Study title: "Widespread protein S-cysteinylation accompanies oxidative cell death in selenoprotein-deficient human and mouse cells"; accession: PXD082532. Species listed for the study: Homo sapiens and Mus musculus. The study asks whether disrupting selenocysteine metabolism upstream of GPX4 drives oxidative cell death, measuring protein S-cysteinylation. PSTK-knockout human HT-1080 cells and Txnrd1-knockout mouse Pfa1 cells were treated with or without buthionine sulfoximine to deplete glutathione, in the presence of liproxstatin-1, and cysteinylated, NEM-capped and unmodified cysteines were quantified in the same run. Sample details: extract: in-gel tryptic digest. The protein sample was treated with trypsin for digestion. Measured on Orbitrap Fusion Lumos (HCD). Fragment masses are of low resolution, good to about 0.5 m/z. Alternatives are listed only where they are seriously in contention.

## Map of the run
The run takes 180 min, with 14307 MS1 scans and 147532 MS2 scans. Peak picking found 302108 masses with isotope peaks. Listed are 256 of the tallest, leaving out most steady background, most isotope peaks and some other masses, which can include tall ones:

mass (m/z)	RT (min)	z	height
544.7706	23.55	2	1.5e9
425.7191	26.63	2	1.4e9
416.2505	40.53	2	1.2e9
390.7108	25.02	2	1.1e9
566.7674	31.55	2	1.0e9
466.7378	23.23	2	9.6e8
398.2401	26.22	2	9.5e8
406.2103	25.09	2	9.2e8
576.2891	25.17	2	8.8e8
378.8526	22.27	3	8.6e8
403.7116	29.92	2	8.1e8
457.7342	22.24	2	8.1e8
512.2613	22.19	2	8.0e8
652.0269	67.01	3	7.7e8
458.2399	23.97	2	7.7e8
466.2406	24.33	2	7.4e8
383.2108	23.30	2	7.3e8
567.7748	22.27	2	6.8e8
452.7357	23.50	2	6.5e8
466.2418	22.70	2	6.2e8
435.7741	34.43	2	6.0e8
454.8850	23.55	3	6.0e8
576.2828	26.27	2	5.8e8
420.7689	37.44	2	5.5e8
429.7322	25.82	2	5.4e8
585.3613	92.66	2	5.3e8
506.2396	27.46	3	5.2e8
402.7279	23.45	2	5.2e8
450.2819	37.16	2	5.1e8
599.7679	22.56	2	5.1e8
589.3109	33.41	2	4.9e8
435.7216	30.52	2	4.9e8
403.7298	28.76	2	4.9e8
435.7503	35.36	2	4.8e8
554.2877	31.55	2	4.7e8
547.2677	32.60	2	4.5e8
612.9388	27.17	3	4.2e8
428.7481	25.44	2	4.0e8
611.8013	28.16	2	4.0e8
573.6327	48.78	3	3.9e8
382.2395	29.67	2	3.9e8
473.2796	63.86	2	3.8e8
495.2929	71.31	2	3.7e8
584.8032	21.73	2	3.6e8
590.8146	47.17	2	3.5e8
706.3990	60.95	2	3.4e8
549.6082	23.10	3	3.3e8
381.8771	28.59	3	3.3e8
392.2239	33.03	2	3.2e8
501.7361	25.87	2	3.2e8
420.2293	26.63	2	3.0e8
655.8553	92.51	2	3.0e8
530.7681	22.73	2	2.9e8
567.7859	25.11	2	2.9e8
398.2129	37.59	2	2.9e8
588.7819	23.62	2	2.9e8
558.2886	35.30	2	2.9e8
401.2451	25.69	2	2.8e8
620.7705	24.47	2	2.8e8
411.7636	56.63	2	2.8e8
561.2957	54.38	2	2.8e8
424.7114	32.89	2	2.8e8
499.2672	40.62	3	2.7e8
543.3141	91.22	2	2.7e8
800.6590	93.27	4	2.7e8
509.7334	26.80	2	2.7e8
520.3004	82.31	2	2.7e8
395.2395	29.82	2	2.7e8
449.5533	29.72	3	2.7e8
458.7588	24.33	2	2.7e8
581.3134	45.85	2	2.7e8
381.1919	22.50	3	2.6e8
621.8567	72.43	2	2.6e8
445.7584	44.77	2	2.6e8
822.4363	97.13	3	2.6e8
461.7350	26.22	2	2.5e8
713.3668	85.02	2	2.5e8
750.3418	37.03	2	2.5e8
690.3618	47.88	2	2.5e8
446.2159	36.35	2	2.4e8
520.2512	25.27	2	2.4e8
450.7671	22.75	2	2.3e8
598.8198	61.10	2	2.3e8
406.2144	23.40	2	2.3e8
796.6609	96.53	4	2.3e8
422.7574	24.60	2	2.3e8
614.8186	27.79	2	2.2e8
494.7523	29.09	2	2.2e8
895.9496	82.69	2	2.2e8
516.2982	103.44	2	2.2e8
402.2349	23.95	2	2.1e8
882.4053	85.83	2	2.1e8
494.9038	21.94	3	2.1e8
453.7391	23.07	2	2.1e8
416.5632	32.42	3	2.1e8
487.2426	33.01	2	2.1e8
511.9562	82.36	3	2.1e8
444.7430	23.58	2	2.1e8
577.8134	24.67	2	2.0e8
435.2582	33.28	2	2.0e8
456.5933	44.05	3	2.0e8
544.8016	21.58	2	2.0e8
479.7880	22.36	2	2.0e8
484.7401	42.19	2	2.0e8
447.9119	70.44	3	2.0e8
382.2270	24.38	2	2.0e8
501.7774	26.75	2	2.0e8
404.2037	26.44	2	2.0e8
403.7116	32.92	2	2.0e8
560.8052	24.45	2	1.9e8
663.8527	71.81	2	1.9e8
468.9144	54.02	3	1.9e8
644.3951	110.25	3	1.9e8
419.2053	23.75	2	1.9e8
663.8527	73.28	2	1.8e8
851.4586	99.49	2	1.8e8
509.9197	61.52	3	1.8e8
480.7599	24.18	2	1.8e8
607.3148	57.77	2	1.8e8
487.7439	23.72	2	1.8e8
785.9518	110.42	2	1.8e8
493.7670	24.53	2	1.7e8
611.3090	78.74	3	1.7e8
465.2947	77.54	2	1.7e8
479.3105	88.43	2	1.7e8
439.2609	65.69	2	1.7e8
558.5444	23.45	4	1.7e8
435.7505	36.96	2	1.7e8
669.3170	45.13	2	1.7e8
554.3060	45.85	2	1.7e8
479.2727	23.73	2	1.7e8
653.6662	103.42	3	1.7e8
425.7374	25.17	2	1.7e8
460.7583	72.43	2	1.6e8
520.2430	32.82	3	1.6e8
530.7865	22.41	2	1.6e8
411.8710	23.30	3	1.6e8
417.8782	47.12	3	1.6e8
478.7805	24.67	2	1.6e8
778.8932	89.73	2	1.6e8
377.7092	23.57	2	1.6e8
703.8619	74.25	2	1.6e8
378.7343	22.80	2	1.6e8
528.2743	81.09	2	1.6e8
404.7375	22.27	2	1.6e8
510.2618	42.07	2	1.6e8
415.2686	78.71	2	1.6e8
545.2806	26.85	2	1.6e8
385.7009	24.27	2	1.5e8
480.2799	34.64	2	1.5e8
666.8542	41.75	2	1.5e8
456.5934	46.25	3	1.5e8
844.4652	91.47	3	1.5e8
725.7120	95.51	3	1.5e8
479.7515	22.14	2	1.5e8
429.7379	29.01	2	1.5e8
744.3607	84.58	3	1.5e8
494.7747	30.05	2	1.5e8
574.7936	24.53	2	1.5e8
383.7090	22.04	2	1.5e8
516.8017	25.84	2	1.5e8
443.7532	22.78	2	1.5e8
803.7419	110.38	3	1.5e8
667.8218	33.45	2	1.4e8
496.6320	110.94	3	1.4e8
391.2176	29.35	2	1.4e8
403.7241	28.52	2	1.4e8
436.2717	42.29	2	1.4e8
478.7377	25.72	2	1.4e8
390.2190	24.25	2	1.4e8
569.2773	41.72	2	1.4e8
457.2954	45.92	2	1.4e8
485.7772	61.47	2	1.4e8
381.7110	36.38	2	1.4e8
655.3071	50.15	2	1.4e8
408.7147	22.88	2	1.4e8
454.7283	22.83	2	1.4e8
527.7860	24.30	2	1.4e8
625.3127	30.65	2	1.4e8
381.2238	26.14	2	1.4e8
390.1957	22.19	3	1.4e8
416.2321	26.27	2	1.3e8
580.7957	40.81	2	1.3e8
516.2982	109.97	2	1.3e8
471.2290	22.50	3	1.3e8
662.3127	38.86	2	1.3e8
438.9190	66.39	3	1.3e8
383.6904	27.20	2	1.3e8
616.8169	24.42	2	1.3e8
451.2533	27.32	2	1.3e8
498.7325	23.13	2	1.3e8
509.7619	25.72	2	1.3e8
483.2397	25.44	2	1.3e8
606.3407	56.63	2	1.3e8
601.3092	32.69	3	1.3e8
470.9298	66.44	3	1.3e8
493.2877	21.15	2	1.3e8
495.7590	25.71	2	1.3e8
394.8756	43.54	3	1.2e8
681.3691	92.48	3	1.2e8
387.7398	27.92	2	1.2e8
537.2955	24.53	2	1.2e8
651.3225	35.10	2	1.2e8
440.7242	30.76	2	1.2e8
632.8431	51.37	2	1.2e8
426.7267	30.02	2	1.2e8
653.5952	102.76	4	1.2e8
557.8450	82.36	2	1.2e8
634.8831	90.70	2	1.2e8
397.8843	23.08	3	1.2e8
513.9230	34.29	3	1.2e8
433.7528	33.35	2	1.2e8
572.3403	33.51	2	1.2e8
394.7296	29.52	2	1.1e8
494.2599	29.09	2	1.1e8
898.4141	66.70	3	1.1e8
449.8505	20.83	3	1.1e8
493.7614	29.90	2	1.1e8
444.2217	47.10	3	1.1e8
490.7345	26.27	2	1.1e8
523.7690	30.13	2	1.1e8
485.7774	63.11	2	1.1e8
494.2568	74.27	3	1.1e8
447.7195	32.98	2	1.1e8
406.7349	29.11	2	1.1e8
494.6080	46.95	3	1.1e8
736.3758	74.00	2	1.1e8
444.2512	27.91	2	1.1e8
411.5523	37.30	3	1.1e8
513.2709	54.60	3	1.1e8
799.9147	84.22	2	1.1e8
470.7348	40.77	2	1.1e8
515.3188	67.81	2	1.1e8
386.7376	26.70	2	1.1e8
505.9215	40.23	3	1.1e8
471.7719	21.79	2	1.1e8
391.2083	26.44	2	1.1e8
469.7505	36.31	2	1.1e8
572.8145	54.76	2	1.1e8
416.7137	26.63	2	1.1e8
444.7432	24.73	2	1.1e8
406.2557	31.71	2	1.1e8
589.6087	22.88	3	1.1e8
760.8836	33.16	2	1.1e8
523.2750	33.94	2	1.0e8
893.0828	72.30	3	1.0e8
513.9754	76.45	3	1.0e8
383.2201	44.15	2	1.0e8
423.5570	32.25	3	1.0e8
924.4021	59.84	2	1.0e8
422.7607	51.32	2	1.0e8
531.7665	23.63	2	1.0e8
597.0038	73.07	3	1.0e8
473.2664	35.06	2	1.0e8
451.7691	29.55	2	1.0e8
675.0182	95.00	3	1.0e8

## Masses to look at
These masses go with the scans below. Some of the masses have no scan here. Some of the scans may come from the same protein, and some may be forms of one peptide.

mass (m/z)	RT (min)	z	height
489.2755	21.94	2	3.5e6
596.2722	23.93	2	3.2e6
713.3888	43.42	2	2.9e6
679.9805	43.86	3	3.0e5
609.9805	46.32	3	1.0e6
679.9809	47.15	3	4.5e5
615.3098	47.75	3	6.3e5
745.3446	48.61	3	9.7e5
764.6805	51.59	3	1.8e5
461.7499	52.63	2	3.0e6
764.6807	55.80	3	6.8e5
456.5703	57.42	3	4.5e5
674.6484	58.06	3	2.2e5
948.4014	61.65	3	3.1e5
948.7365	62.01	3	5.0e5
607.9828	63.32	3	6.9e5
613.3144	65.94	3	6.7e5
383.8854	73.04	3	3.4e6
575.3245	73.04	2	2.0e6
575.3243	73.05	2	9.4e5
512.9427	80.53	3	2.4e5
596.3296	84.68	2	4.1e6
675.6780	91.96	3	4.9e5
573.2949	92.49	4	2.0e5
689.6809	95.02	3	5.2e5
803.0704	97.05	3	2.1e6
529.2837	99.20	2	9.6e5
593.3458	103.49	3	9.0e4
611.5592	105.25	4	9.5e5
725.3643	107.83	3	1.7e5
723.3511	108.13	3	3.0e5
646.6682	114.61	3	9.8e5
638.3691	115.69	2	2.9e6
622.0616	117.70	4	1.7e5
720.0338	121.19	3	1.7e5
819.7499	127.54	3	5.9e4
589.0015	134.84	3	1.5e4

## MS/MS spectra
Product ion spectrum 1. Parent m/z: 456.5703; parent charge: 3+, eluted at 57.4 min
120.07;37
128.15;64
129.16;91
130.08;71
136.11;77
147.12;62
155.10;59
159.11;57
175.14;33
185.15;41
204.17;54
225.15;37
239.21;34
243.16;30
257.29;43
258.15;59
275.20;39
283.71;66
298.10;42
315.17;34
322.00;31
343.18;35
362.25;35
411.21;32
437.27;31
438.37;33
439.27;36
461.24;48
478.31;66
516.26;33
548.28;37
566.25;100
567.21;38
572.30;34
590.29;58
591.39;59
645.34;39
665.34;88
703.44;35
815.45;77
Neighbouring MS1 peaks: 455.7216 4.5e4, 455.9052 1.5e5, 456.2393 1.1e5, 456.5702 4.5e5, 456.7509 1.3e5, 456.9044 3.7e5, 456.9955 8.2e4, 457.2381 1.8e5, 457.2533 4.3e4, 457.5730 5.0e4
Annotation: 147.12 = y1, 275.20 = y2, 461.24 = y3, 590.29 = y4, 703.44 = y5, 243.16 = b2, 437.27 = b4, 566.25 = b5, 283.71 = b5++, 665.34 = b6, 225.15 = b2-H2O, 128.15 = a1, 159.11 = imm. W, 567.21 = b5 iso1
Peptide matches:
  [Acetyl]-ISHGEVLEWQK	0.90

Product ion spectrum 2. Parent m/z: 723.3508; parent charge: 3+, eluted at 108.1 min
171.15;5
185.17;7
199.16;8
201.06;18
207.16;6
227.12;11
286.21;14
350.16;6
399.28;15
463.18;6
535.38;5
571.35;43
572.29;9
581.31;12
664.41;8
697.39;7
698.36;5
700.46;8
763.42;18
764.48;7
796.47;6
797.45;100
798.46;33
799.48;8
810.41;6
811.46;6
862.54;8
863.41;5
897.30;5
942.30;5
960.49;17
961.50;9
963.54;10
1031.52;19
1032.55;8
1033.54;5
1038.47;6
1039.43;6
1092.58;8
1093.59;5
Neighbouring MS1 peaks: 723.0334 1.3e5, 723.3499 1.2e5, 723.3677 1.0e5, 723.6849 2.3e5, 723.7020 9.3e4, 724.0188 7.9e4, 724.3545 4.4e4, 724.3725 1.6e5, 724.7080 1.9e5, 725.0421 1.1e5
Annotation: 571.35 = y5, 700.46 = y6, 797.45 = y7, 399.28 = y7++, 960.49 = y8, 1031.52 = y9, 350.16 = b3, 463.18 = b4, 697.39 = b6, 810.41 = b7, 1038.47 = b8, 207.16 = a2, 286.21 = y2-H2O or y5++, 572.29 = y5 iso1, 798.46 = y7 iso1, 961.50 = y8 iso1, 1032.55 = y9 iso1
Peptide matches:
  FSDIYALC[Nethylmaleimide]VAYPEPLGER	0.99

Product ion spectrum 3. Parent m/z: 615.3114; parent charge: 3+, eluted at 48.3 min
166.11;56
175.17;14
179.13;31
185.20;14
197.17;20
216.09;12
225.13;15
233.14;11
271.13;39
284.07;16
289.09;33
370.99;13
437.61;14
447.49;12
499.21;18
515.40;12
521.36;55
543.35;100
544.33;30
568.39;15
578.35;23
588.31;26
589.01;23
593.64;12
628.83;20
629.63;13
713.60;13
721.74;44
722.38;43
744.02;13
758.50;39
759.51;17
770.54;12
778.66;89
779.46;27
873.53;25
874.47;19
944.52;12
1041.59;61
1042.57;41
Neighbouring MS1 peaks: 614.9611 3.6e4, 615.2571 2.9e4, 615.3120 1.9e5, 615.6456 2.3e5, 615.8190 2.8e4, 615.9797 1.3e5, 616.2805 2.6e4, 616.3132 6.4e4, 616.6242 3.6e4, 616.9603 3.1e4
Annotation: 175.17 = y1, 543.35 = y5, 758.50 = y7, 873.53 = y8, 437.61 = y8++, 944.52 = y9, 1041.59 = y10, 521.36 = y10++, 628.83 = y12++, 721.74 = y14++, 778.66 = y15++, 568.39 = y16+++, 289.09 = b2, 588.31 = b5, 271.13 = b2-H2O, 578.35 = y11++ or b11-H2O++, 544.33 = y5 iso1, 759.51 = y7 iso1, 1042.57 = y10 iso1
Peptide matches:
  [Acetyl]-VM[Oxidation]LGETNPADSKPGTIR	0.85

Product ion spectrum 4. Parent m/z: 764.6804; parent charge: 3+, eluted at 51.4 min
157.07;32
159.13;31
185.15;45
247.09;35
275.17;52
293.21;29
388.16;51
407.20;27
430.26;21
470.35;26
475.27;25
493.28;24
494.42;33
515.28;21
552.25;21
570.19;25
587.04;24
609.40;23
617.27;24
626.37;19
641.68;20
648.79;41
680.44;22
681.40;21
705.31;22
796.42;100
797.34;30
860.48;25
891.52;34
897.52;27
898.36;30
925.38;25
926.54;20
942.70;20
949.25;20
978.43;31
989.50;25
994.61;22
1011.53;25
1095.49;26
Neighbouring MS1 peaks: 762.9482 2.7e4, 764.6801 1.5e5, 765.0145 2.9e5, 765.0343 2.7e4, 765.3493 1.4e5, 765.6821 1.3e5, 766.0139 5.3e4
Annotation: 407.20 = y3, 796.42 = y6, 897.52 = y7, 1011.53 = y8, 293.21 = b2, 493.28 = b4, 247.09 = b4++, 641.68 = b11++, 552.25 = y4-H2O, 275.17 = b2-H2O, 475.27 = b4-H2O, 570.19 = y4 or y9++, 797.34 = y6 iso1
Peptide matches:
  [Acetyl]-LHISPSNM[Oxidation]TNQNTPEYMEK	0.35

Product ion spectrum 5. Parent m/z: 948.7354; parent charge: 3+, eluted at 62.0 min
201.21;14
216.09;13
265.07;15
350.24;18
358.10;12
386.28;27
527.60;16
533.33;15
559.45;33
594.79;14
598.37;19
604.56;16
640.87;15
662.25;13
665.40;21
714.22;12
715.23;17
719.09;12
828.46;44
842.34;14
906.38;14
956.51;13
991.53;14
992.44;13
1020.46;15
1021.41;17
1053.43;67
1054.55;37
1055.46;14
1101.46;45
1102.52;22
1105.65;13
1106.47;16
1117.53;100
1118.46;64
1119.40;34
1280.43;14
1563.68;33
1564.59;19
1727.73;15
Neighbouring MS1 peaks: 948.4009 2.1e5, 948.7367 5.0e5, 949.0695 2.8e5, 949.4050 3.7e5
Annotation: 386.28 = y3, 533.33 = y4, 662.25 = y5, 906.38 = y7, 1020.46 = y8, 1117.53 = y9, 559.45 = y9++, 1280.43 = y10, 640.87 = y10++, 350.24 = b3, 665.40 = b6, 828.46 = b7, 991.53 = b8, 1105.65 = b9, 1563.68 = b12, 1118.46 = y9 iso1, 1564.59 = b12 iso1
Peptide matches:
  IVHSLDYYNTC[Nethylmaleimide]EYPNEDEM[Oxidation]PNR isolated at M+1	0.95

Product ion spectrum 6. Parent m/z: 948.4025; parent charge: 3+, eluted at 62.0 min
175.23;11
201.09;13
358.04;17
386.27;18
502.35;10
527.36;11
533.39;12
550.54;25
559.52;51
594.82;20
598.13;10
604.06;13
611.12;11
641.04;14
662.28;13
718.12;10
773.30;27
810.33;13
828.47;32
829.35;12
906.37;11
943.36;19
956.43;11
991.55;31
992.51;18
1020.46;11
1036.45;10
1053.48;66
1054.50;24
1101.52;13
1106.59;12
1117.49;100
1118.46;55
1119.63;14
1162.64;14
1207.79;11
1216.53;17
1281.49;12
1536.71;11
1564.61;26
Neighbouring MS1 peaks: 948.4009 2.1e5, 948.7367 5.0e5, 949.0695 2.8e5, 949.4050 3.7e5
Annotation: 175.23 = y1, 386.27 = y3, 533.39 = y4, 662.28 = y5, 906.37 = y7, 1020.46 = y8, 1117.49 = y9, 559.52 = y9++, 641.04 = y10++, 828.47 = b7, 991.55 = b8, 604.06 = b10++, 718.12 = b11++, 773.30 = b12-H2O++, 810.33 = y12-H2O++ or b7-H2O, 829.35 = b7 iso1, 992.51 = b8 iso1, 1118.46 = y9 iso1
Peptide matches:
  IVHSLDYYNTC[Nethylmaleimide]EYPNEDEM[Oxidation]PNR	0.99

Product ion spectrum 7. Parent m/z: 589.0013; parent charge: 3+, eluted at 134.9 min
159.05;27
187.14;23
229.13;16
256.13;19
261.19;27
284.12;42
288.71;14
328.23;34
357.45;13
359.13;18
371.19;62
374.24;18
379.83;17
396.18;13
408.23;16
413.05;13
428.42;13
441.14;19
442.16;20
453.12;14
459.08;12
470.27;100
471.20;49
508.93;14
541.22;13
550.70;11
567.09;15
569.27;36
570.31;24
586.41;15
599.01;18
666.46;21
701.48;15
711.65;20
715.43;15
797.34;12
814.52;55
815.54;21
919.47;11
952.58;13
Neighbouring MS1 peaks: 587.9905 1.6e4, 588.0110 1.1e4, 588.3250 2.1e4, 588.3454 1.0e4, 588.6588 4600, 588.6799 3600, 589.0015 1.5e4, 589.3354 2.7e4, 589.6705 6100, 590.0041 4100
Annotation: 261.19 = y2, 374.24 = y3, 586.41 = y5, 701.48 = y6, 814.52 = y7, 408.23 = y7++, 550.70 = y9++, 599.01 = y10++, 256.13 = b2, 371.19 = b3, 470.27 = b4, 569.27 = b5, 666.46 = b6, 159.05 = imm. W, 815.54 = y7 iso1
Peptide matches:
  [Acetyl]-VNDVVPWVLDVILNK	0.90

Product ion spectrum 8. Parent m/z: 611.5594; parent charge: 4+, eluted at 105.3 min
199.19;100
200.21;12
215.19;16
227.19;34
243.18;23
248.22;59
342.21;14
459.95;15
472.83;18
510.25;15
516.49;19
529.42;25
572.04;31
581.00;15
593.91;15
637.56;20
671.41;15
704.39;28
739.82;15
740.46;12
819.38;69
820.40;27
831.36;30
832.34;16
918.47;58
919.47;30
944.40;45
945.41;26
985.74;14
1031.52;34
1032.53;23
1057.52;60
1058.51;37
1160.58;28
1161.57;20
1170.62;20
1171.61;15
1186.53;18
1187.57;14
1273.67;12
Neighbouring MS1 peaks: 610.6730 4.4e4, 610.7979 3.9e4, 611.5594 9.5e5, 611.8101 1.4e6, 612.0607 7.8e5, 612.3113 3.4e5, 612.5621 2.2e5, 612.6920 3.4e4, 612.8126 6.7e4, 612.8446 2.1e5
Annotation: 248.22 = y2, 510.25 = y4, 704.39 = y6, 819.38 = y7, 918.47 = y8, 459.95 = y8++, 1031.52 = y9, 516.49 = y9++, 1160.58 = y10, 581.00 = y10++, 1273.67 = y11, 637.56 = y11++, 739.82 = y20+++, 227.19 = b2, 1057.52 = b10, 529.42 = b10++, 1170.62 = b11, 199.19 = a2, 820.40 = y7 iso1, 919.47 = y8 iso1, 1032.53 = y9 iso1, 1058.51 = b10 iso1, 1161.57 = y10 iso1, 1171.61 = b11 iso1
Peptide matches:
  LLFGHSTEGDILELVDGHFDTK	0.99

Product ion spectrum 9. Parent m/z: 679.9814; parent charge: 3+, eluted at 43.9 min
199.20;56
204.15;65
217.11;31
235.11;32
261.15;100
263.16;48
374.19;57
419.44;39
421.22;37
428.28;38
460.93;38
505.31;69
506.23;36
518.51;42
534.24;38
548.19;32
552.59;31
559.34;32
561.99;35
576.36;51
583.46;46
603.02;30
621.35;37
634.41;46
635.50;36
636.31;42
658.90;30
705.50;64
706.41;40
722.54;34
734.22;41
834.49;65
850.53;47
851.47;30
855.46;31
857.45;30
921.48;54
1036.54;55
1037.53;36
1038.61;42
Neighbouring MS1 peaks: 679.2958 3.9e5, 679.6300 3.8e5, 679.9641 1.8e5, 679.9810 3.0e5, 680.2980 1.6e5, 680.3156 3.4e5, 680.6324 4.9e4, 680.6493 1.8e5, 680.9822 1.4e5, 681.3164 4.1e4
Annotation: 261.15 = y2, 374.19 = y3, 505.31 = y4, 576.36 = y5, 705.50 = y6, 834.49 = y7, 921.48 = y8, 1036.54 = y9, 421.22 = b4, 534.24 = b5, 621.35 = b6, 855.46 = b8, 428.28 = b8++, 559.34 = b10++, 603.02 = b11++, 199.20 = a2, 1037.53 = y9 iso1
Peptide matches:
  LIHGLSM[Oxidation]SM[Oxidation]DSEEAMINK	0.99

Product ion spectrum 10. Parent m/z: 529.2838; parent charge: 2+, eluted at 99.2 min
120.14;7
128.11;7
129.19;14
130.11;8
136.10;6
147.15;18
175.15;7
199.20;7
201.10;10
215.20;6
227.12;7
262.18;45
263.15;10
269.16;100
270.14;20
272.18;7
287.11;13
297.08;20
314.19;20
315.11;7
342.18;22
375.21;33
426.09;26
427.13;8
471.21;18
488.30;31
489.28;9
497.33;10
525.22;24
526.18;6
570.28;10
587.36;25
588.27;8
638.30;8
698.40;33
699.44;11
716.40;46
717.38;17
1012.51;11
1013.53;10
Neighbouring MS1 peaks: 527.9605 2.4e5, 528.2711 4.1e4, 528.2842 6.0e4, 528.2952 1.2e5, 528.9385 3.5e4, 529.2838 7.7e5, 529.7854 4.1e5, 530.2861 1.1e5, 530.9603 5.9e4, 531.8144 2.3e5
Annotation: 147.15 = y1, 262.18 = y2, 375.21 = y3, 488.30 = y4, 587.36 = y5, 716.40 = y6, 342.18 = b2, 471.21 = b3, 570.28 = b4, 129.19 = y1-H2O, 698.40 = y6-H2O, 201.10 = a1, 314.19 = a2, 489.28 = y4 iso1, 588.27 = y5 iso1, 717.38 = y6 iso1
Peptide matches:
  C[Nethylmaleimide]IEVLIDK	0.99

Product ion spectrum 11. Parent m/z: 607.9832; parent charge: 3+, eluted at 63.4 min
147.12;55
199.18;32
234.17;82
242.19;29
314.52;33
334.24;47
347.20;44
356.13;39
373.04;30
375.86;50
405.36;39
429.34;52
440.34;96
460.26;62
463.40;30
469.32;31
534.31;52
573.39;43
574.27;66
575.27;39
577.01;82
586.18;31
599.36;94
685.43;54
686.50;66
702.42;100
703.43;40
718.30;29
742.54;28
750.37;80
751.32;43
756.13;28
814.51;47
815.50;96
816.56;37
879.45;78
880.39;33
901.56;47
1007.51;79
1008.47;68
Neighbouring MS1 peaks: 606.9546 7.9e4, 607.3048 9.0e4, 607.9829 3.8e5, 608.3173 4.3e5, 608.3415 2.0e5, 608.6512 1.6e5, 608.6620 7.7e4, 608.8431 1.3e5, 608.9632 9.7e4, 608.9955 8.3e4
Annotation: 147.12 = y1, 234.17 = y2, 347.20 = y3, 460.26 = y4, 574.27 = y5, 702.42 = y6, 815.50 = y7, 334.24 = b3, 405.36 = b4, 534.31 = b5, 750.37 = b7, 375.86 = b7++, 879.45 = b8, 440.34 = b8++, 1007.51 = b9, 463.40 = y8-H2O++, 703.43 = y6 iso1, 751.32 = b7 iso1, 816.56 = y7 iso1, 880.39 = b8 iso1
Peptide matches:
  [Delta:H(2)C(2)]-LGHAETDEQLQNIISK	0.85

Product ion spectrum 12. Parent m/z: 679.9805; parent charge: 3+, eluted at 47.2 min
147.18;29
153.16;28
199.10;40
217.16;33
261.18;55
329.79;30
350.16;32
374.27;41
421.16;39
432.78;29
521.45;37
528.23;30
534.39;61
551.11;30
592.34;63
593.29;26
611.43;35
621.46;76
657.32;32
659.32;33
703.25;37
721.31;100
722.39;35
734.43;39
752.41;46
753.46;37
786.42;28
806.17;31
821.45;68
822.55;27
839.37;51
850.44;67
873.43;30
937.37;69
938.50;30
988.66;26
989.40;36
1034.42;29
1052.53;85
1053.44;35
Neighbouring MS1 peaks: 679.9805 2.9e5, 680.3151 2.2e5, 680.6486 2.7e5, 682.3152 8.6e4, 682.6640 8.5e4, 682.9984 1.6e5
The same precursor as scan 9, but 3 min later. A modification may sit on another residue here, which would move the fragments between the two sites. Recurring here: scan 9's b4, b5, b6, y2 and y3.
Annotation: 147.18 = y1, 261.18 = y2, 374.27 = y3, 521.45 = y4, 592.34 = y5, 721.31 = y6, 850.44 = y7, 937.37 = y8, 1052.53 = y9, 421.16 = b4, 534.39 = b5, 621.46 = b6, 752.41 = b7, 839.37 = b8, 551.11 = b10++, 659.32 = b12++, 1034.42 = y9-H2O, 734.43 = b7-H2O, 821.45 = b8-H2O, 593.29 = y5 iso1, 722.39 = y6 iso1, 822.55 = b8-H2O iso1, 938.50 = y8 iso1, 1053.44 = y9 iso1
Peptide matches:
  LIHGLSMSM[Oxidation]DSEEAM[Oxidation]INK	0.98

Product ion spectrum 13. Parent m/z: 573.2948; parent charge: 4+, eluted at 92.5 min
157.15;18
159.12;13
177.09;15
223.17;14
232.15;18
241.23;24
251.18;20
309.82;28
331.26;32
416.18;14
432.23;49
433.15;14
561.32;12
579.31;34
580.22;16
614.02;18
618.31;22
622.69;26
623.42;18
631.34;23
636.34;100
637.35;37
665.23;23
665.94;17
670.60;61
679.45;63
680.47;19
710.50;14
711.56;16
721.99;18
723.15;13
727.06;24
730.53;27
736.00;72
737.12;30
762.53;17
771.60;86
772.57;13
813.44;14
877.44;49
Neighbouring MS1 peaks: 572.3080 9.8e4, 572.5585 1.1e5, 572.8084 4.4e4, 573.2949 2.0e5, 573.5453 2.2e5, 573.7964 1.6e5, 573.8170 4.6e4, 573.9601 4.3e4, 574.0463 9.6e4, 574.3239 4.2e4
Annotation: 232.15 = y2, 331.26 = y3, 432.23 = y4, 579.31 = y5, 636.34 = y6, 622.69 = b11++, 679.45 = b12++, 736.00 = b13++, 771.60 = b14++, 561.32 = y5-H2O, 618.31 = y6-H2O, 727.06 = b13-H2O++, 762.53 = b14-H2O++, 433.15 = y4 iso1, 580.22 = y5 iso1, 637.35 = y6 iso1
Peptide matches:
  [Acetyl]-DNHSPEIQHGSLLALGFTVGR	0.65

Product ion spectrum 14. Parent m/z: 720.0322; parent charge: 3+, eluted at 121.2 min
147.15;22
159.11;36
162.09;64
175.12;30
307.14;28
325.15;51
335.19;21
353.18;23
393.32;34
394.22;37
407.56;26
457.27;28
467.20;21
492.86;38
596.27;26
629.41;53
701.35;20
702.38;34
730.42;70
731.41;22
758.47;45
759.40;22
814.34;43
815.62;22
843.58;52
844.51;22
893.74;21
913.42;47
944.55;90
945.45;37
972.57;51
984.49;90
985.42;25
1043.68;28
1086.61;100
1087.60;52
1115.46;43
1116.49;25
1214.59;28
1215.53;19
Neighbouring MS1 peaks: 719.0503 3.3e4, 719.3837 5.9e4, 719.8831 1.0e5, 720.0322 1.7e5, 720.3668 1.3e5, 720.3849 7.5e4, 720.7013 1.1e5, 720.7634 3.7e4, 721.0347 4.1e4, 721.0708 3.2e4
Annotation: -
Peptide matches: unidentified

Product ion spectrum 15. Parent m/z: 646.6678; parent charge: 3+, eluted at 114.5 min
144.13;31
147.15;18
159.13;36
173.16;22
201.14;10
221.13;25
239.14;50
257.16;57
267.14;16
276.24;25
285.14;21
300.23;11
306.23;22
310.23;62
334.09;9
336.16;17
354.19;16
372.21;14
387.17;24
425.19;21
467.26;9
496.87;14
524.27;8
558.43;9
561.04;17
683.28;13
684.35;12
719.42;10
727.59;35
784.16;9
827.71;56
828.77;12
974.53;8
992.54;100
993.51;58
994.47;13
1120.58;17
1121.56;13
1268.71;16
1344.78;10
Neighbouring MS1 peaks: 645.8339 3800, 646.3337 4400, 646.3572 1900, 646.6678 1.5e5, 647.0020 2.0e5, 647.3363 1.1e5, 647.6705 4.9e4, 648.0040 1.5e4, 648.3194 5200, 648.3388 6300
Annotation: 147.15 = y1, 310.23 = y2, 425.19 = y3, 524.27 = y4, 992.54 = y8, 496.87 = y8++, 1120.58 = y9, 561.04 = y9++, 727.59 = y11++, 784.16 = y12++, 827.71 = y13++, 285.14 = b2, 372.21 = b3, 336.16 = b5++, 974.53 = y8-H2O, 267.14 = b2-H2O, 354.19 = b3-H2O, 467.26 = b4-H2O, 144.13 = a1, 257.16 = a2, 159.13 = imm. W, 993.51 = y8 iso1, 1121.56 = y9 iso1
Peptide matches:
  [Acetyl]-EISLWFKPEELVDYK	0.80

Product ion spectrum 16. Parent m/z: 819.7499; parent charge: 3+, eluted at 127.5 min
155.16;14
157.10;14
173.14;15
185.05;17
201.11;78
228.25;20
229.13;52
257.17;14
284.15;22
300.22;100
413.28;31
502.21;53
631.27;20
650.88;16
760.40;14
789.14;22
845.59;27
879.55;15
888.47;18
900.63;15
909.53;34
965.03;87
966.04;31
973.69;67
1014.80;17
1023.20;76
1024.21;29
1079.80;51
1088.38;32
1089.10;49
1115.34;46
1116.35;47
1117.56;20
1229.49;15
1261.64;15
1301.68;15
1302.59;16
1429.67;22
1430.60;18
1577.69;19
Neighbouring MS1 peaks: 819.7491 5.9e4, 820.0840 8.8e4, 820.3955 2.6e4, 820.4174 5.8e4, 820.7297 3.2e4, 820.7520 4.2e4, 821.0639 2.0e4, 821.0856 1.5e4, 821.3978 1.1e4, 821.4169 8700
Annotation: 502.21 = y4, 631.27 = y5, 760.40 = y6, 888.47 = y7, 1116.35 = y8, 1229.49 = y9, 650.88 = y10++, 1429.67 = y11, 789.14 = y12++, 845.59 = y13++, 909.53 = y14++, 973.69 = y15++, 1023.20 = y16++, 1079.80 = y17++, 1115.34 = y18++, 229.13 = b2, 300.22 = b3, 413.28 = b4, 157.10 = y1-H2O, 900.63 = y14-H2O++, 201.11 = a2, 1430.60 = y11 iso1
Peptide matches:
  DIALVQQLFEALC[Nethylmaleimide]KEEPETR	0.99

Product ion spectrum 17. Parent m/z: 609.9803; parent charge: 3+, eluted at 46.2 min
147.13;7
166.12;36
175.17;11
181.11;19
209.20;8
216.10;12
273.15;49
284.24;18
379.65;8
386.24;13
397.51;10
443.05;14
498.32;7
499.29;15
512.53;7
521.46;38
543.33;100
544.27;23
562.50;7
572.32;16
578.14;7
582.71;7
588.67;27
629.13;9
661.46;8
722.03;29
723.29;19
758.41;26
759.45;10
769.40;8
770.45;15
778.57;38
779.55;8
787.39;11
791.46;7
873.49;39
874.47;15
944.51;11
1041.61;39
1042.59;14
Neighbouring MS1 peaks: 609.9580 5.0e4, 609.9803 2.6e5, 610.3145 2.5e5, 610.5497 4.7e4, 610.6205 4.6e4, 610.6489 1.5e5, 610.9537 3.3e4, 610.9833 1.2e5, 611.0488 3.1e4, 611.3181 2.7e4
Relative to scan 3, the neutral mass is about 15.99 Da lighter. Shared peaks include that scan's y7, y8, y9, y10, y10++, y12++, y14++ and y15++. Moved by the same mass: scan 3's b2 to 273.15, b5 to 572.32.
Annotation: 175.17 = y1, 543.33 = y5, 758.41 = y7, 873.49 = y8, 944.51 = y9, 1041.61 = y10, 521.46 = y10++, 578.14 = y11++, 629.13 = y12++, 722.03 = y14++, 778.57 = y15++, 273.15 = b2, 386.24 = b3, 572.32 = b5, 787.39 = b7, 443.05 = b8++, 512.53 = y10-H2O++, 544.27 = y5 iso1, 759.45 = y7 iso1, 874.47 = y8 iso1, 1042.59 = y10 iso1
Peptide matches:
  [Delta:H(2)C(2)]-VM[Oxidation]LGETNPADSKPGTIR	0.90

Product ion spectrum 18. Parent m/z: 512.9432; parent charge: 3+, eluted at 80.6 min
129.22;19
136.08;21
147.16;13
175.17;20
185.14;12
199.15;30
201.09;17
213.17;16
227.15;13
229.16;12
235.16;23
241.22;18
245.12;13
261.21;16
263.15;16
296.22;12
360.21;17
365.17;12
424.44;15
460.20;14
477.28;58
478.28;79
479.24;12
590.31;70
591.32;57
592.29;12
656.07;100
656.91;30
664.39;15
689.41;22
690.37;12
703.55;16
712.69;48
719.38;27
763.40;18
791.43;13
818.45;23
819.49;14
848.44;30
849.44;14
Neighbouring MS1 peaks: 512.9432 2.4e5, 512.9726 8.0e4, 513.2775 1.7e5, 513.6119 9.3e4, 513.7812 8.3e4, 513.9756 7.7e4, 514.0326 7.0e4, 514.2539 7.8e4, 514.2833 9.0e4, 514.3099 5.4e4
Annotation: 175.17 = y1, 477.28 = y4, 590.31 = y5, 689.41 = y6, 818.45 = y7, 365.17 = b3, 478.28 = b4, 719.38 = b6, 360.21 = b6++, 848.44 = b7, 245.12 = y2-NH3, 460.20 = b4-H2O or y4-NH3, 479.24 = b4 iso1, 690.37 = y6 iso1, 819.49 = y7 iso1, 849.44 = b7 iso1
Peptide matches:
  [Acetyl]-HNALIQEVISQSR	0.80

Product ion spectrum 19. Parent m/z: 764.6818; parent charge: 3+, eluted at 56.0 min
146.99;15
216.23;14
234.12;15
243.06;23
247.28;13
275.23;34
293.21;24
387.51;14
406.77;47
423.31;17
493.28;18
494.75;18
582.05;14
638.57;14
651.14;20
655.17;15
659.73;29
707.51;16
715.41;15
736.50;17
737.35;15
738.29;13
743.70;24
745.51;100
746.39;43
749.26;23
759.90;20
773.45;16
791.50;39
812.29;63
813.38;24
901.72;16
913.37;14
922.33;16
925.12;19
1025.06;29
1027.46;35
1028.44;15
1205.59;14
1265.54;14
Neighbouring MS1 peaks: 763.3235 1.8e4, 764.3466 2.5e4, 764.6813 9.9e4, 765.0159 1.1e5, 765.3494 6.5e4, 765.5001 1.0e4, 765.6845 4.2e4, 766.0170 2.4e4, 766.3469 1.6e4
Annotation: 146.99 = y1, 423.31 = y3, 715.41 = y5, 812.29 = y6, 406.77 = y6++, 913.37 = y7, 1027.46 = y8, 293.21 = b2, 493.28 = b4, 247.28 = b4++, 791.50 = b7, 922.33 = b8, 1265.54 = b11, 275.23 = b2-H2O, 773.45 = b7-H2O, 813.38 = y6 iso1, 1028.44 = y8 iso1
Peptide matches:
  [Acetyl]-LHISPSNMTNQNTPEYM[Oxidation]EK	0.85

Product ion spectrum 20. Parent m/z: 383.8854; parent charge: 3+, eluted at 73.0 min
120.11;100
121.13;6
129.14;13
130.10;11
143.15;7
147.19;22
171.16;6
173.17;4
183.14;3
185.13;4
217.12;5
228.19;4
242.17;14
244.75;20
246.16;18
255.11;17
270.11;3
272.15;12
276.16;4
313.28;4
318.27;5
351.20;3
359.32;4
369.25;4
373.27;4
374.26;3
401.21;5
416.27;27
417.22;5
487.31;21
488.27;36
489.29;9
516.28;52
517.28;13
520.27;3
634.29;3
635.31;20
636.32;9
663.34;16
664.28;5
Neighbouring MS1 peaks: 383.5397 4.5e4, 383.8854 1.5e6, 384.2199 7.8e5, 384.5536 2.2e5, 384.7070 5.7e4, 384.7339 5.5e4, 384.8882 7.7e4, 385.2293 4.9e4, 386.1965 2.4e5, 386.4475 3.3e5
Annotation: 147.19 = y1, 246.16 = y2, 359.32 = y3, 416.27 = y4, 487.31 = y5, 272.15 = b2, 369.25 = b3, 185.13 = b3++, 516.28 = b4, 663.34 = b5, 129.14 = y1-H2O, 228.19 = y2-H2O, 255.11 = b2-NH3, 351.20 = b3-H2O, 488.27 = a4, 120.11 = imm. F, 417.22 = y4 iso1, 517.28 = b4 iso1, 664.28 = b5 iso1
Peptide matches:
  DRPFFAGLVK	0.99

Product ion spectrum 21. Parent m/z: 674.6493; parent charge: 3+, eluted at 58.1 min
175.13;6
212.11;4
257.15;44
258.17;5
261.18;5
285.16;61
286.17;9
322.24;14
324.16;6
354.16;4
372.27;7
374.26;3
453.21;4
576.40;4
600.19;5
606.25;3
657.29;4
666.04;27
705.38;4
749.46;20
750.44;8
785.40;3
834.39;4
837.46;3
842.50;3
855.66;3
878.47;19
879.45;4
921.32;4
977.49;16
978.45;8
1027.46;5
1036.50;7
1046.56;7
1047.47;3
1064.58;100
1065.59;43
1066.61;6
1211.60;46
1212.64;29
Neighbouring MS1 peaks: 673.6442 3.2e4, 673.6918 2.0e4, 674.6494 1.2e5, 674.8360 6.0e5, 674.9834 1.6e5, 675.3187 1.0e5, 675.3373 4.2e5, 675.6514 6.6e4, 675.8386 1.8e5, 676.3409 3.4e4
Against scan 12, the neutral mass is about 15.99 Da lighter. Recurring here: that scan's y2 and y3. Shifted by that mass: that scan's y5 to 576.40, y6 to 705.38, y7 to 834.39, y8 to 921.32, y9 to 1036.50.
Annotation: 261.18 = y2, 374.26 = y3, 576.40 = y5, 705.38 = y6, 834.39 = y7, 921.32 = y8, 1036.50 = y9, 837.46 = b8-H2O
Peptide matches:
  LIHGLSM[Oxidation]SMDSEEAMINK	0.85
  LIHGLSMSM[Oxidation]DSEEAMINK	0.05
The peaks do not settle the modification site.

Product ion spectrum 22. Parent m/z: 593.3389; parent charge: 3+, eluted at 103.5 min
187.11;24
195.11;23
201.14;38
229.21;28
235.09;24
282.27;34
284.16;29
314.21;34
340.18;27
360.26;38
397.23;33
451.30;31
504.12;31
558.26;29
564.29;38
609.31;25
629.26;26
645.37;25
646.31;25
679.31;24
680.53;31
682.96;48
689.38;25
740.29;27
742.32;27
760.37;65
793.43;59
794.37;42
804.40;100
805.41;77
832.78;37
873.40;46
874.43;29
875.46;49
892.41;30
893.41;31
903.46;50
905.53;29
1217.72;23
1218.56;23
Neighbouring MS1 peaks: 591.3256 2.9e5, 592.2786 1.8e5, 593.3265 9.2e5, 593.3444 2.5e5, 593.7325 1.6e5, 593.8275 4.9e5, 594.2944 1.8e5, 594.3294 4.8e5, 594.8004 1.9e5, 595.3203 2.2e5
Annotation: 195.11 = y3++, 646.31 = y5, 340.18 = y8+++, 1217.72 = y10, 609.31 = y10++, 682.96 = y11++, 832.78 = y14++, 201.14 = b2, 760.37 = b7, 282.27 = b3-H2O, 629.26 = y5-NH3 or b6-H2O
Peptide matches:
  ISVIFSLEELKEIEK isolated at M+1	0.99

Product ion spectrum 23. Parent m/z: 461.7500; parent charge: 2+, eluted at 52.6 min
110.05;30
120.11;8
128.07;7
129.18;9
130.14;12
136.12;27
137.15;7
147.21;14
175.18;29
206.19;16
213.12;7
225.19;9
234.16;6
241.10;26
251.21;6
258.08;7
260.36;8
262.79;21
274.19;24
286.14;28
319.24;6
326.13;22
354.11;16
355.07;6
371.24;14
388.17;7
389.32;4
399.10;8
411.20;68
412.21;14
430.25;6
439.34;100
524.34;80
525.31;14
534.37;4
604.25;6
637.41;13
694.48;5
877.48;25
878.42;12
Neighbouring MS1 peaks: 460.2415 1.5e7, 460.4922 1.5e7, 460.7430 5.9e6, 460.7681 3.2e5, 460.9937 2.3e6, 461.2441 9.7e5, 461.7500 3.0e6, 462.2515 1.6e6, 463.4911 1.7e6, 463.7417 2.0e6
Annotation: 175.18 = y1, 274.19 = y2, 411.20 = y3, 524.34 = y4, 262.79 = y4++, 637.41 = y5, 319.24 = y5++, 694.48 = y6, 286.14 = b2, 399.10 = b3, 258.08 = a2, 371.24 = a3, 110.05 = imm. H, 412.21 = y3 iso1, 525.31 = y4 iso1
Peptide matches:
  C[Nethylmaleimide]GIIHVR	0.99

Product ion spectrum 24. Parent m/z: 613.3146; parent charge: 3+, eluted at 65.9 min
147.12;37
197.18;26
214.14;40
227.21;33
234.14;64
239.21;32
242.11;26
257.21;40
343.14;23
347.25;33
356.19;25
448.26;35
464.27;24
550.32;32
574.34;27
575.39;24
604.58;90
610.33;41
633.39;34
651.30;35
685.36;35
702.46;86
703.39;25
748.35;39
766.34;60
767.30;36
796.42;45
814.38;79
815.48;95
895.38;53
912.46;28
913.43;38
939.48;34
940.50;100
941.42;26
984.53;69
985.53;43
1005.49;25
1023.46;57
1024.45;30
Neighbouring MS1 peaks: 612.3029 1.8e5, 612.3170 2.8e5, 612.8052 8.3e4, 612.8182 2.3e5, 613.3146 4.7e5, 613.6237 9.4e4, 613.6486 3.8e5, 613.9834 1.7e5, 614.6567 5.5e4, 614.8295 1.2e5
Annotation: 147.12 = y1, 234.14 = y2, 347.25 = y3, 574.34 = y5, 702.46 = y6, 815.48 = y7, 550.32 = b5, 651.30 = b6, 766.34 = b7, 895.38 = b8, 448.26 = b8++, 1023.46 = b9, 748.35 = b7-H2O, 1005.49 = b9-H2O, 703.39 = y6 iso1, 767.30 = b7 iso1, 1024.45 = b9 iso1
Peptide matches:
  [Acetyl]-LGHAETDEQLQNIISK	0.50

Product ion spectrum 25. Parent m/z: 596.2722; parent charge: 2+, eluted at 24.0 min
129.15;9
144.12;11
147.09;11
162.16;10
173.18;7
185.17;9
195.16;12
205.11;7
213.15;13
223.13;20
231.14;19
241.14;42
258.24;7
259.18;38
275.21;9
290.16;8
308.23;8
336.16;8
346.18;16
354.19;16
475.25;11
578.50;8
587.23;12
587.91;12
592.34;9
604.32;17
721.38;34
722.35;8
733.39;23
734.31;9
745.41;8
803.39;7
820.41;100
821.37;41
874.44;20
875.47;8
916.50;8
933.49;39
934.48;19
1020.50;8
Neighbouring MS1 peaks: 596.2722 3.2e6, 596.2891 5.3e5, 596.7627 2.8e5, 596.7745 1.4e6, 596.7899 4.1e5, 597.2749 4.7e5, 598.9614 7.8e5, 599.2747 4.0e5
Annotation: 147.09 = y1, 275.21 = y2, 346.18 = y3, 475.25 = y4, 604.32 = y5, 733.39 = y6, 820.41 = y7, 933.49 = y8, 1020.50 = y9, 259.18 = b2, 129.15 = y1-H2O, 258.24 = y2-NH3, 803.39 = y7-NH3, 916.50 = y8-NH3, 241.14 = b2-H2O, 354.19 = b3-H2O, 144.12 = a1, 231.14 = a2, 734.31 = y6 iso1, 821.37 = y7 iso1, 934.48 = y8 iso1
Peptide matches:
  [Acetyl]-ESLSEEEAQK	0.85

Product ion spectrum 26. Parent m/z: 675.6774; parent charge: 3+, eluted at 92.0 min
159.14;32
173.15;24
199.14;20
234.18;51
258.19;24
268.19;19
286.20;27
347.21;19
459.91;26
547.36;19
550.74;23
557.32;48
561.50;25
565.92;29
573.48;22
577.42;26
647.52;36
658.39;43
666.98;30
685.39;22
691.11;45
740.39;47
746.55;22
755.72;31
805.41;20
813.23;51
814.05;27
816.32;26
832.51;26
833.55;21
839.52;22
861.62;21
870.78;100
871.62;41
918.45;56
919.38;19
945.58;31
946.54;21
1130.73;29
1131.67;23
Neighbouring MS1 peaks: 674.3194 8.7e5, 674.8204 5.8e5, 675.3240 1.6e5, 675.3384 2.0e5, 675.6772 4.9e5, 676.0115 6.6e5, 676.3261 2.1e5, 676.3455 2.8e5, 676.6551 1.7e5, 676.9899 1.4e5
Annotation: 234.18 = y2, 347.21 = y3, 557.32 = y5, 685.39 = y6, 832.51 = y7, 945.58 = y8, 1130.73 = y10, 565.92 = y10++, 647.52 = y11++, 691.11 = y12++, 755.72 = y13++, 813.23 = y14++, 870.78 = y15++, 173.15 = b2, 286.20 = b3, 746.55 = y13-H2O++, 861.62 = y15-H2O++, 268.19 = b3-H2O, 258.19 = a3, 946.54 = y8 iso1, 1131.67 = y10 iso1
Peptide matches:
  DGIDDESYGQIFKPIISK	0.99

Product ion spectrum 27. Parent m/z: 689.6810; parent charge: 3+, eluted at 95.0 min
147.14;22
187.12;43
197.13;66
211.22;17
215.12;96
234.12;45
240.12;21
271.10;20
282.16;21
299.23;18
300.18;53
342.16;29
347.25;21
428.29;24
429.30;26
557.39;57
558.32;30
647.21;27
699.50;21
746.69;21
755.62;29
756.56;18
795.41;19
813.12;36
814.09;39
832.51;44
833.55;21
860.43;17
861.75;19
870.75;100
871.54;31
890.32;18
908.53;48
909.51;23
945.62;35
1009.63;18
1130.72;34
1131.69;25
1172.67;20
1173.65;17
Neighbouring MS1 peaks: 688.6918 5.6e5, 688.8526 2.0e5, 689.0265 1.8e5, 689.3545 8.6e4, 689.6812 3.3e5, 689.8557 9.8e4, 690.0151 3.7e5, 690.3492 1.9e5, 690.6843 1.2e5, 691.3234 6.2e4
Compared with scan 26, this peptide measures about 42.01 Da heavier. Shared peaks include that scan's y5, y7, y8, y10, y11++, y13++, y14++ and y15++. Shifted by that mass: that scan's b2 to 215.12.
Annotation: 147.14 = y1, 234.12 = y2, 347.25 = y3, 557.39 = y5, 832.51 = y7, 945.62 = y8, 1130.72 = y10, 647.21 = y11++, 755.62 = y13++, 813.12 = y14++, 870.75 = y15++, 215.12 = b2, 197.13 = b2-H2O, 795.41 = b14-H2O++, 908.53 = b16-H2O++, 187.12 = a2, 300.18 = a3, 833.55 = y7 iso1, 1131.69 = y10 iso1
Peptide matches:
  [Acetyl]-DGIDDESYGQIFKPIISK	0.80

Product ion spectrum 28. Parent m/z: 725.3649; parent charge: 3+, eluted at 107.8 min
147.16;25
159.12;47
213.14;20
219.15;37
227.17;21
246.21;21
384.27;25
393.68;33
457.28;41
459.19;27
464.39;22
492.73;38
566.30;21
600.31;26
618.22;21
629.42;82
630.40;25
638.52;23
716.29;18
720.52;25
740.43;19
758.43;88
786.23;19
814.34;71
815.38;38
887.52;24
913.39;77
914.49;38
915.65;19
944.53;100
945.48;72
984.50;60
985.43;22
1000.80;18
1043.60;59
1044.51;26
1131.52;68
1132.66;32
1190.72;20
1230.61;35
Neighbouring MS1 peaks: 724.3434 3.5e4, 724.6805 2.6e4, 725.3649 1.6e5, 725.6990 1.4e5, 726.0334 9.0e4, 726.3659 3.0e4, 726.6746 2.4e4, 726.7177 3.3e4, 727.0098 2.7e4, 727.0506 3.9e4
Annotation: 147.16 = y1, 246.21 = y2, 459.19 = y4, 629.42 = y6, 758.43 = y7, 944.53 = y8, 1043.60 = y9, 1190.72 = y10, 618.22 = b5, 814.34 = b7, 913.39 = b8, 457.28 = b8++, 984.50 = b9, 492.73 = b9++, 1131.52 = b10, 566.30 = b10++, 1230.61 = b11, 740.43 = y7-H2O, 600.31 = b5-H2O, 159.12 = imm. W, 630.40 = y6 iso1, 815.38 = b7 iso1, 914.49 = b8 iso1, 945.48 = y8 iso1, 985.43 = b9 iso1, 1044.51 = y9 iso1, 1132.66 = b10 iso1
Peptide matches:
  [Acetyl]-YMHSGPVVAM[Oxidation]VWEGLNVVK	0.30

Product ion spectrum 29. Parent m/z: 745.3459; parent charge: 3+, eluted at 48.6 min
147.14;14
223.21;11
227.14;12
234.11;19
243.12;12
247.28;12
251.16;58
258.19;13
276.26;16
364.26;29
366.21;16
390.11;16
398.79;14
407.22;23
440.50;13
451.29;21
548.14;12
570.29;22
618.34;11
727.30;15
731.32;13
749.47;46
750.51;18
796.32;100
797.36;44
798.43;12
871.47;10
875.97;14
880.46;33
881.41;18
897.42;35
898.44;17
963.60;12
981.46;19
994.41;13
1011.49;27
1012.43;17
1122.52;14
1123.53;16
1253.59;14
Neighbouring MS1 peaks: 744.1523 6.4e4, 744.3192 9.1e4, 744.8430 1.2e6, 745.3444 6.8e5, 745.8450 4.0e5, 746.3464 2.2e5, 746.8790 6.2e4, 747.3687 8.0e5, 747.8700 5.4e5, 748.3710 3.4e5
Annotation: 147.14 = y1, 276.26 = y2, 407.22 = y3, 570.29 = y4, 796.32 = y6, 398.79 = y6++, 897.42 = y7, 1011.49 = y8, 1253.59 = y10, 251.16 = b2, 364.26 = b3, 451.29 = b4, 749.47 = b7, 880.46 = b8, 981.46 = b9, 258.19 = y2-H2O, 994.41 = y8-NH3, 1122.52 = y9-NH3, 731.32 = b7-H2O, 223.21 = a2, 618.34 = y10-H2O++ or b6-NH3, 750.51 = b7 iso1, 797.36 = y6 iso1, 881.41 = b8 iso1, 898.44 = y7 iso1, 1012.43 = y8 iso1
Peptide matches:
  LHISPSNMTNQNTPEYMEK	0.99

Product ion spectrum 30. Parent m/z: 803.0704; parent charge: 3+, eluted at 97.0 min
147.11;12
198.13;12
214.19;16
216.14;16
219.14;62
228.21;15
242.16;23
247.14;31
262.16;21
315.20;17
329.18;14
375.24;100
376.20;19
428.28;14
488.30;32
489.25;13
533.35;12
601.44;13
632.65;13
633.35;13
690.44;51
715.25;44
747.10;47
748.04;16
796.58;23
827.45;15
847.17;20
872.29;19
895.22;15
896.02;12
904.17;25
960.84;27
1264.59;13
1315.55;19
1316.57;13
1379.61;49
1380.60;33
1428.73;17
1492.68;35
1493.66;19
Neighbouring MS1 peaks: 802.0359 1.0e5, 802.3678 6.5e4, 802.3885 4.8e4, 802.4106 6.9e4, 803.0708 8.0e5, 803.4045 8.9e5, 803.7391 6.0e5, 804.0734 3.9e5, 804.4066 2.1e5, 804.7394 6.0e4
Annotation: 147.11 = y1, 262.16 = y2, 533.35 = y5, 827.45 = y7, 1264.59 = y11, 632.65 = y11++, 1379.61 = y12, 690.44 = y12++, 1492.68 = y13, 747.10 = y13++, 796.58 = y14++, 847.17 = y15++, 904.17 = y16++, 960.84 = y17++, 247.14 = b2, 488.30 = b4, 601.44 = b5, 428.28 = y4-H2O, 219.14 = a2, 375.24 = y3 or b3, 715.25 = b6 or y19-H2O+++, 489.25 = b4 iso1, 1380.60 = y12 iso1, 1493.66 = y13 iso1
Peptide matches:
  FVQLINTVLN[Deamidated]GDQHFM[Oxidation]SALDK	0.98

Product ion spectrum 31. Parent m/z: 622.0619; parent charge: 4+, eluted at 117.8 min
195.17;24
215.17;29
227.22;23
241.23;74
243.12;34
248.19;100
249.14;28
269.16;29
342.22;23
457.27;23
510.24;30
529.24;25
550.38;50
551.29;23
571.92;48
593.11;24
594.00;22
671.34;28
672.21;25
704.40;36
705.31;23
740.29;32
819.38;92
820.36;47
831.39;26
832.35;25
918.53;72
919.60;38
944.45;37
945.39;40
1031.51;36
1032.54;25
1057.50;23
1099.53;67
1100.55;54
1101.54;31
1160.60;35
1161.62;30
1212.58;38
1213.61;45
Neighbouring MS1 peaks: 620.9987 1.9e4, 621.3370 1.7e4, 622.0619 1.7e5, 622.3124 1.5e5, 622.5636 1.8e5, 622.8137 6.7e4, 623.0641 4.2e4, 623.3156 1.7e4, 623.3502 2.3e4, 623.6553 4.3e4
Relative to scan 8, this peptide measures about 42.01 Da heavier. The peaks in common include scan 8's y2, y4, y6, y7, y8, y9 and y10. Shifted by that mass, divided by the ion's charge: that scan's b2 to 269.16, b10 to 1099.53, b10++ to 550.38, b11 to 1212.58.
Annotation: 248.19 = y2, 510.24 = y4, 704.40 = y6, 819.38 = y7, 918.53 = y8, 1031.51 = y9, 1160.60 = y10, 269.16 = b2, 1099.53 = b10, 550.38 = b10++, 1212.58 = b11, 241.23 = a2, 457.27 = y12-H2O+++ or y12-NH3+++, 820.36 = y7 iso1, 919.60 = y8 iso1, 1032.54 = y9 iso1, 1100.55 = b10 iso1, 1161.62 = y10 iso1
Peptide matches:
  [Acetyl]-LLFGHSTEGDILELVDGHFDTK	0.60

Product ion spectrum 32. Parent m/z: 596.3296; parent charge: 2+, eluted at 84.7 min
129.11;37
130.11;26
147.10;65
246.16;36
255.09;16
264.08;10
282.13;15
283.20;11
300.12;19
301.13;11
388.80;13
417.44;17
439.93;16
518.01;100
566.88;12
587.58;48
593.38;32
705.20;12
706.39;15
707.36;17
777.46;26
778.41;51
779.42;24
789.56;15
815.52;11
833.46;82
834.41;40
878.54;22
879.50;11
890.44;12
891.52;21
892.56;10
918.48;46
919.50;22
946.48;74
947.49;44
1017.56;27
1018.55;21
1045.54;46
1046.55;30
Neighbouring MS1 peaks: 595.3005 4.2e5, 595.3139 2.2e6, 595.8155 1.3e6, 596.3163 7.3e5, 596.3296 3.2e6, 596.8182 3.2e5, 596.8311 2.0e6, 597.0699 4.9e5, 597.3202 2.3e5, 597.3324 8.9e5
Annotation: 147.10 = y1, 246.16 = y2, 878.54 = y8, 439.93 = y8++, 518.01 = y9++, 705.20 = b5, 388.80 = b6++, 833.46 = b7, 417.44 = b7++, 946.48 = b8, 1045.54 = b9, 129.11 = y1-H2O, 1017.56 = y9-NH3 or a9, 587.58 = prec-H2O++, 834.41 = b7 iso1, 879.50 = y8 iso1, 947.49 = b8 iso1, 1046.55 = b9 iso1
Peptide matches:
  [Acetyl]-DRPFFAGLVK	0.30

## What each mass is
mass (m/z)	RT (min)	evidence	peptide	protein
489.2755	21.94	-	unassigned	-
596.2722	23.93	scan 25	[Acetyl]-ESLSEEEAQK	SRRT
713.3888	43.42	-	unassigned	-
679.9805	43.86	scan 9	LIHGLSM[Oxidation]SM[Oxidation]DSEEAMINK	CUL2
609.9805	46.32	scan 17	[Delta:H(2)C(2)]-VM[Oxidation]LGETNPADSKPGTIR	NME2 (or a close relative)
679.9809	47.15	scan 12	LIHGLSMSM[Oxidation]DSEEAM[Oxidation]INK	CUL2
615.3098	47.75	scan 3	[Acetyl]-VM[Oxidation]LGETNPADSKPGTIR	NME2 (or a close relative)
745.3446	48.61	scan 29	LHISPSNMTNQNTPEYMEK	HDAC2
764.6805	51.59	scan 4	[Acetyl]-LHISPSNM[Oxidation]TNQNTPEYMEK (only a guess)	HDAC2, if the peptide is right
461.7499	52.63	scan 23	C[Nethylmaleimide]GIIHVR	SRRT
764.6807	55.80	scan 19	[Acetyl]-LHISPSNMTNQNTPEYM[Oxidation]EK	HDAC2
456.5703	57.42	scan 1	[Acetyl]-ISHGEVLEWQK	SRRT
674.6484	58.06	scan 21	LIHGLSM[Oxidation]SMDSEEAMINK (site uncertain)	CUL2
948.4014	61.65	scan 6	IVHSLDYYNTC[Nethylmaleimide]EYPNEDEM[Oxidation]PNR	SRRT
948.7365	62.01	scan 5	IVHSLDYYNTC[Nethylmaleimide]EYPNEDEM[Oxidation]PNR isolated at M+1	SRRT
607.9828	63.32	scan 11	[Delta:H(2)C(2)]-LGHAETDEQLQNIISK	ECPAS
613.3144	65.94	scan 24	[Acetyl]-LGHAETDEQLQNIISK (only a guess)	ECPAS, if the peptide is right
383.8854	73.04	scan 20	DRPFFAGLVK	NME2 (or a close relative)
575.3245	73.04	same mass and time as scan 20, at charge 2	DRPFFAGLVK	NME2 (or a close relative)
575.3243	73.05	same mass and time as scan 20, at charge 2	DRPFFAGLVK	NME2 (or a close relative)
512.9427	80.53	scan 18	[Acetyl]-HNALIQEVISQSR (uncertain)	CUL2, if the peptide is right
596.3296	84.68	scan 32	[Acetyl]-DRPFFAGLVK (only a guess)	NME2 (or a close relative), if the peptide is right
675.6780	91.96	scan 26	DGIDDESYGQIFKPIISK	HDAC2
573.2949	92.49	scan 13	[Acetyl]-DNHSPEIQHGSLLALGFTVGR (uncertain)	ECPAS, if the peptide is right
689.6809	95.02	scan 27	[Acetyl]-DGIDDESYGQIFKPIISK (uncertain)	HDAC2, if the peptide is right
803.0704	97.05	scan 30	FVQLINTVLN[Deamidated]GDQHFM[Oxidation]SALDK	CUL2
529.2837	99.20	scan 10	C[Nethylmaleimide]IEVLIDK	CUL2
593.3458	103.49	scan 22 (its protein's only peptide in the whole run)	ISVIFSLEELKEIEK isolated at M+1	TUBGCP6 (rests on one peptide)
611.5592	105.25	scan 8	LLFGHSTEGDILELVDGHFDTK	ENOPH1
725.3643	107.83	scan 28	[Acetyl]-YMHSGPVVAM[Oxidation]VWEGLNVVK (only a guess)	NME2 (or a close relative), if the peptide is right
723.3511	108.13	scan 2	FSDIYALC[Nethylmaleimide]VAYPEPLGER	CUL2
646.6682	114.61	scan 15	[Acetyl]-EISLWFKPEELVDYK (uncertain)	NME2 (or a close relative), if the peptide is right
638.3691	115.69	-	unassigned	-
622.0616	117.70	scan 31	[Acetyl]-LLFGHSTEGDILELVDGHFDTK (uncertain)	ENOPH1, if the peptide is right
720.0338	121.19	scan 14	unassigned	-
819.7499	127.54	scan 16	DIALVQQLFEALC[Nethylmaleimide]KEEPETR	ECPAS
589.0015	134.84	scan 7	[Acetyl]-VNDVVPWVLDVILNK	ECPAS

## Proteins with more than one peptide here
- Scans 1, 5, 6, 23 and 25: 4 peptides of Serrate RNA effector molecule homolog (SRRT, Q9BXP5, Homo sapiens). These scans cover residues 618-646, 654-664 and 678-687 of its 876 residues.
- Scans 2, 9, 10, 12, 21 and 30: 4 peptides of Cullin-2 (CUL2, Q13617, Homo sapiens). These scans cover residues 39-56, 350-370, 443-460 and 721-728 of its 745 residues. Scan 18 may belong here too.
- Scans 3, 17 and 20: 2 peptides of Isoform 3 of Nucleoside diphosphate kinase B (NME2, P22392-2, Homo sapiens). These scans cover residues 57-66 and 89-105 of its 267 residues. Each could also come from a close relative. Scans 15, 28 and 32 may belong here too.
- Scans 7, 11 and 16: 3 peptides of Proteasome adapter and scaffold protein ECM29 (ECPAS, Q5VYK3, Homo sapiens). These scans cover residues 23-38, 437-456 and 935-949 of its 1845 residues. Scans 13 and 24 may belong here too.
- Scans 19, 26 and 29: 2 peptides of Histone deacetylase 2 (HDAC2, Q92769, Homo sapiens). These scans cover residues 231-248 and 344-362 of its 488 residues. Scans 4 and 27 may belong here too.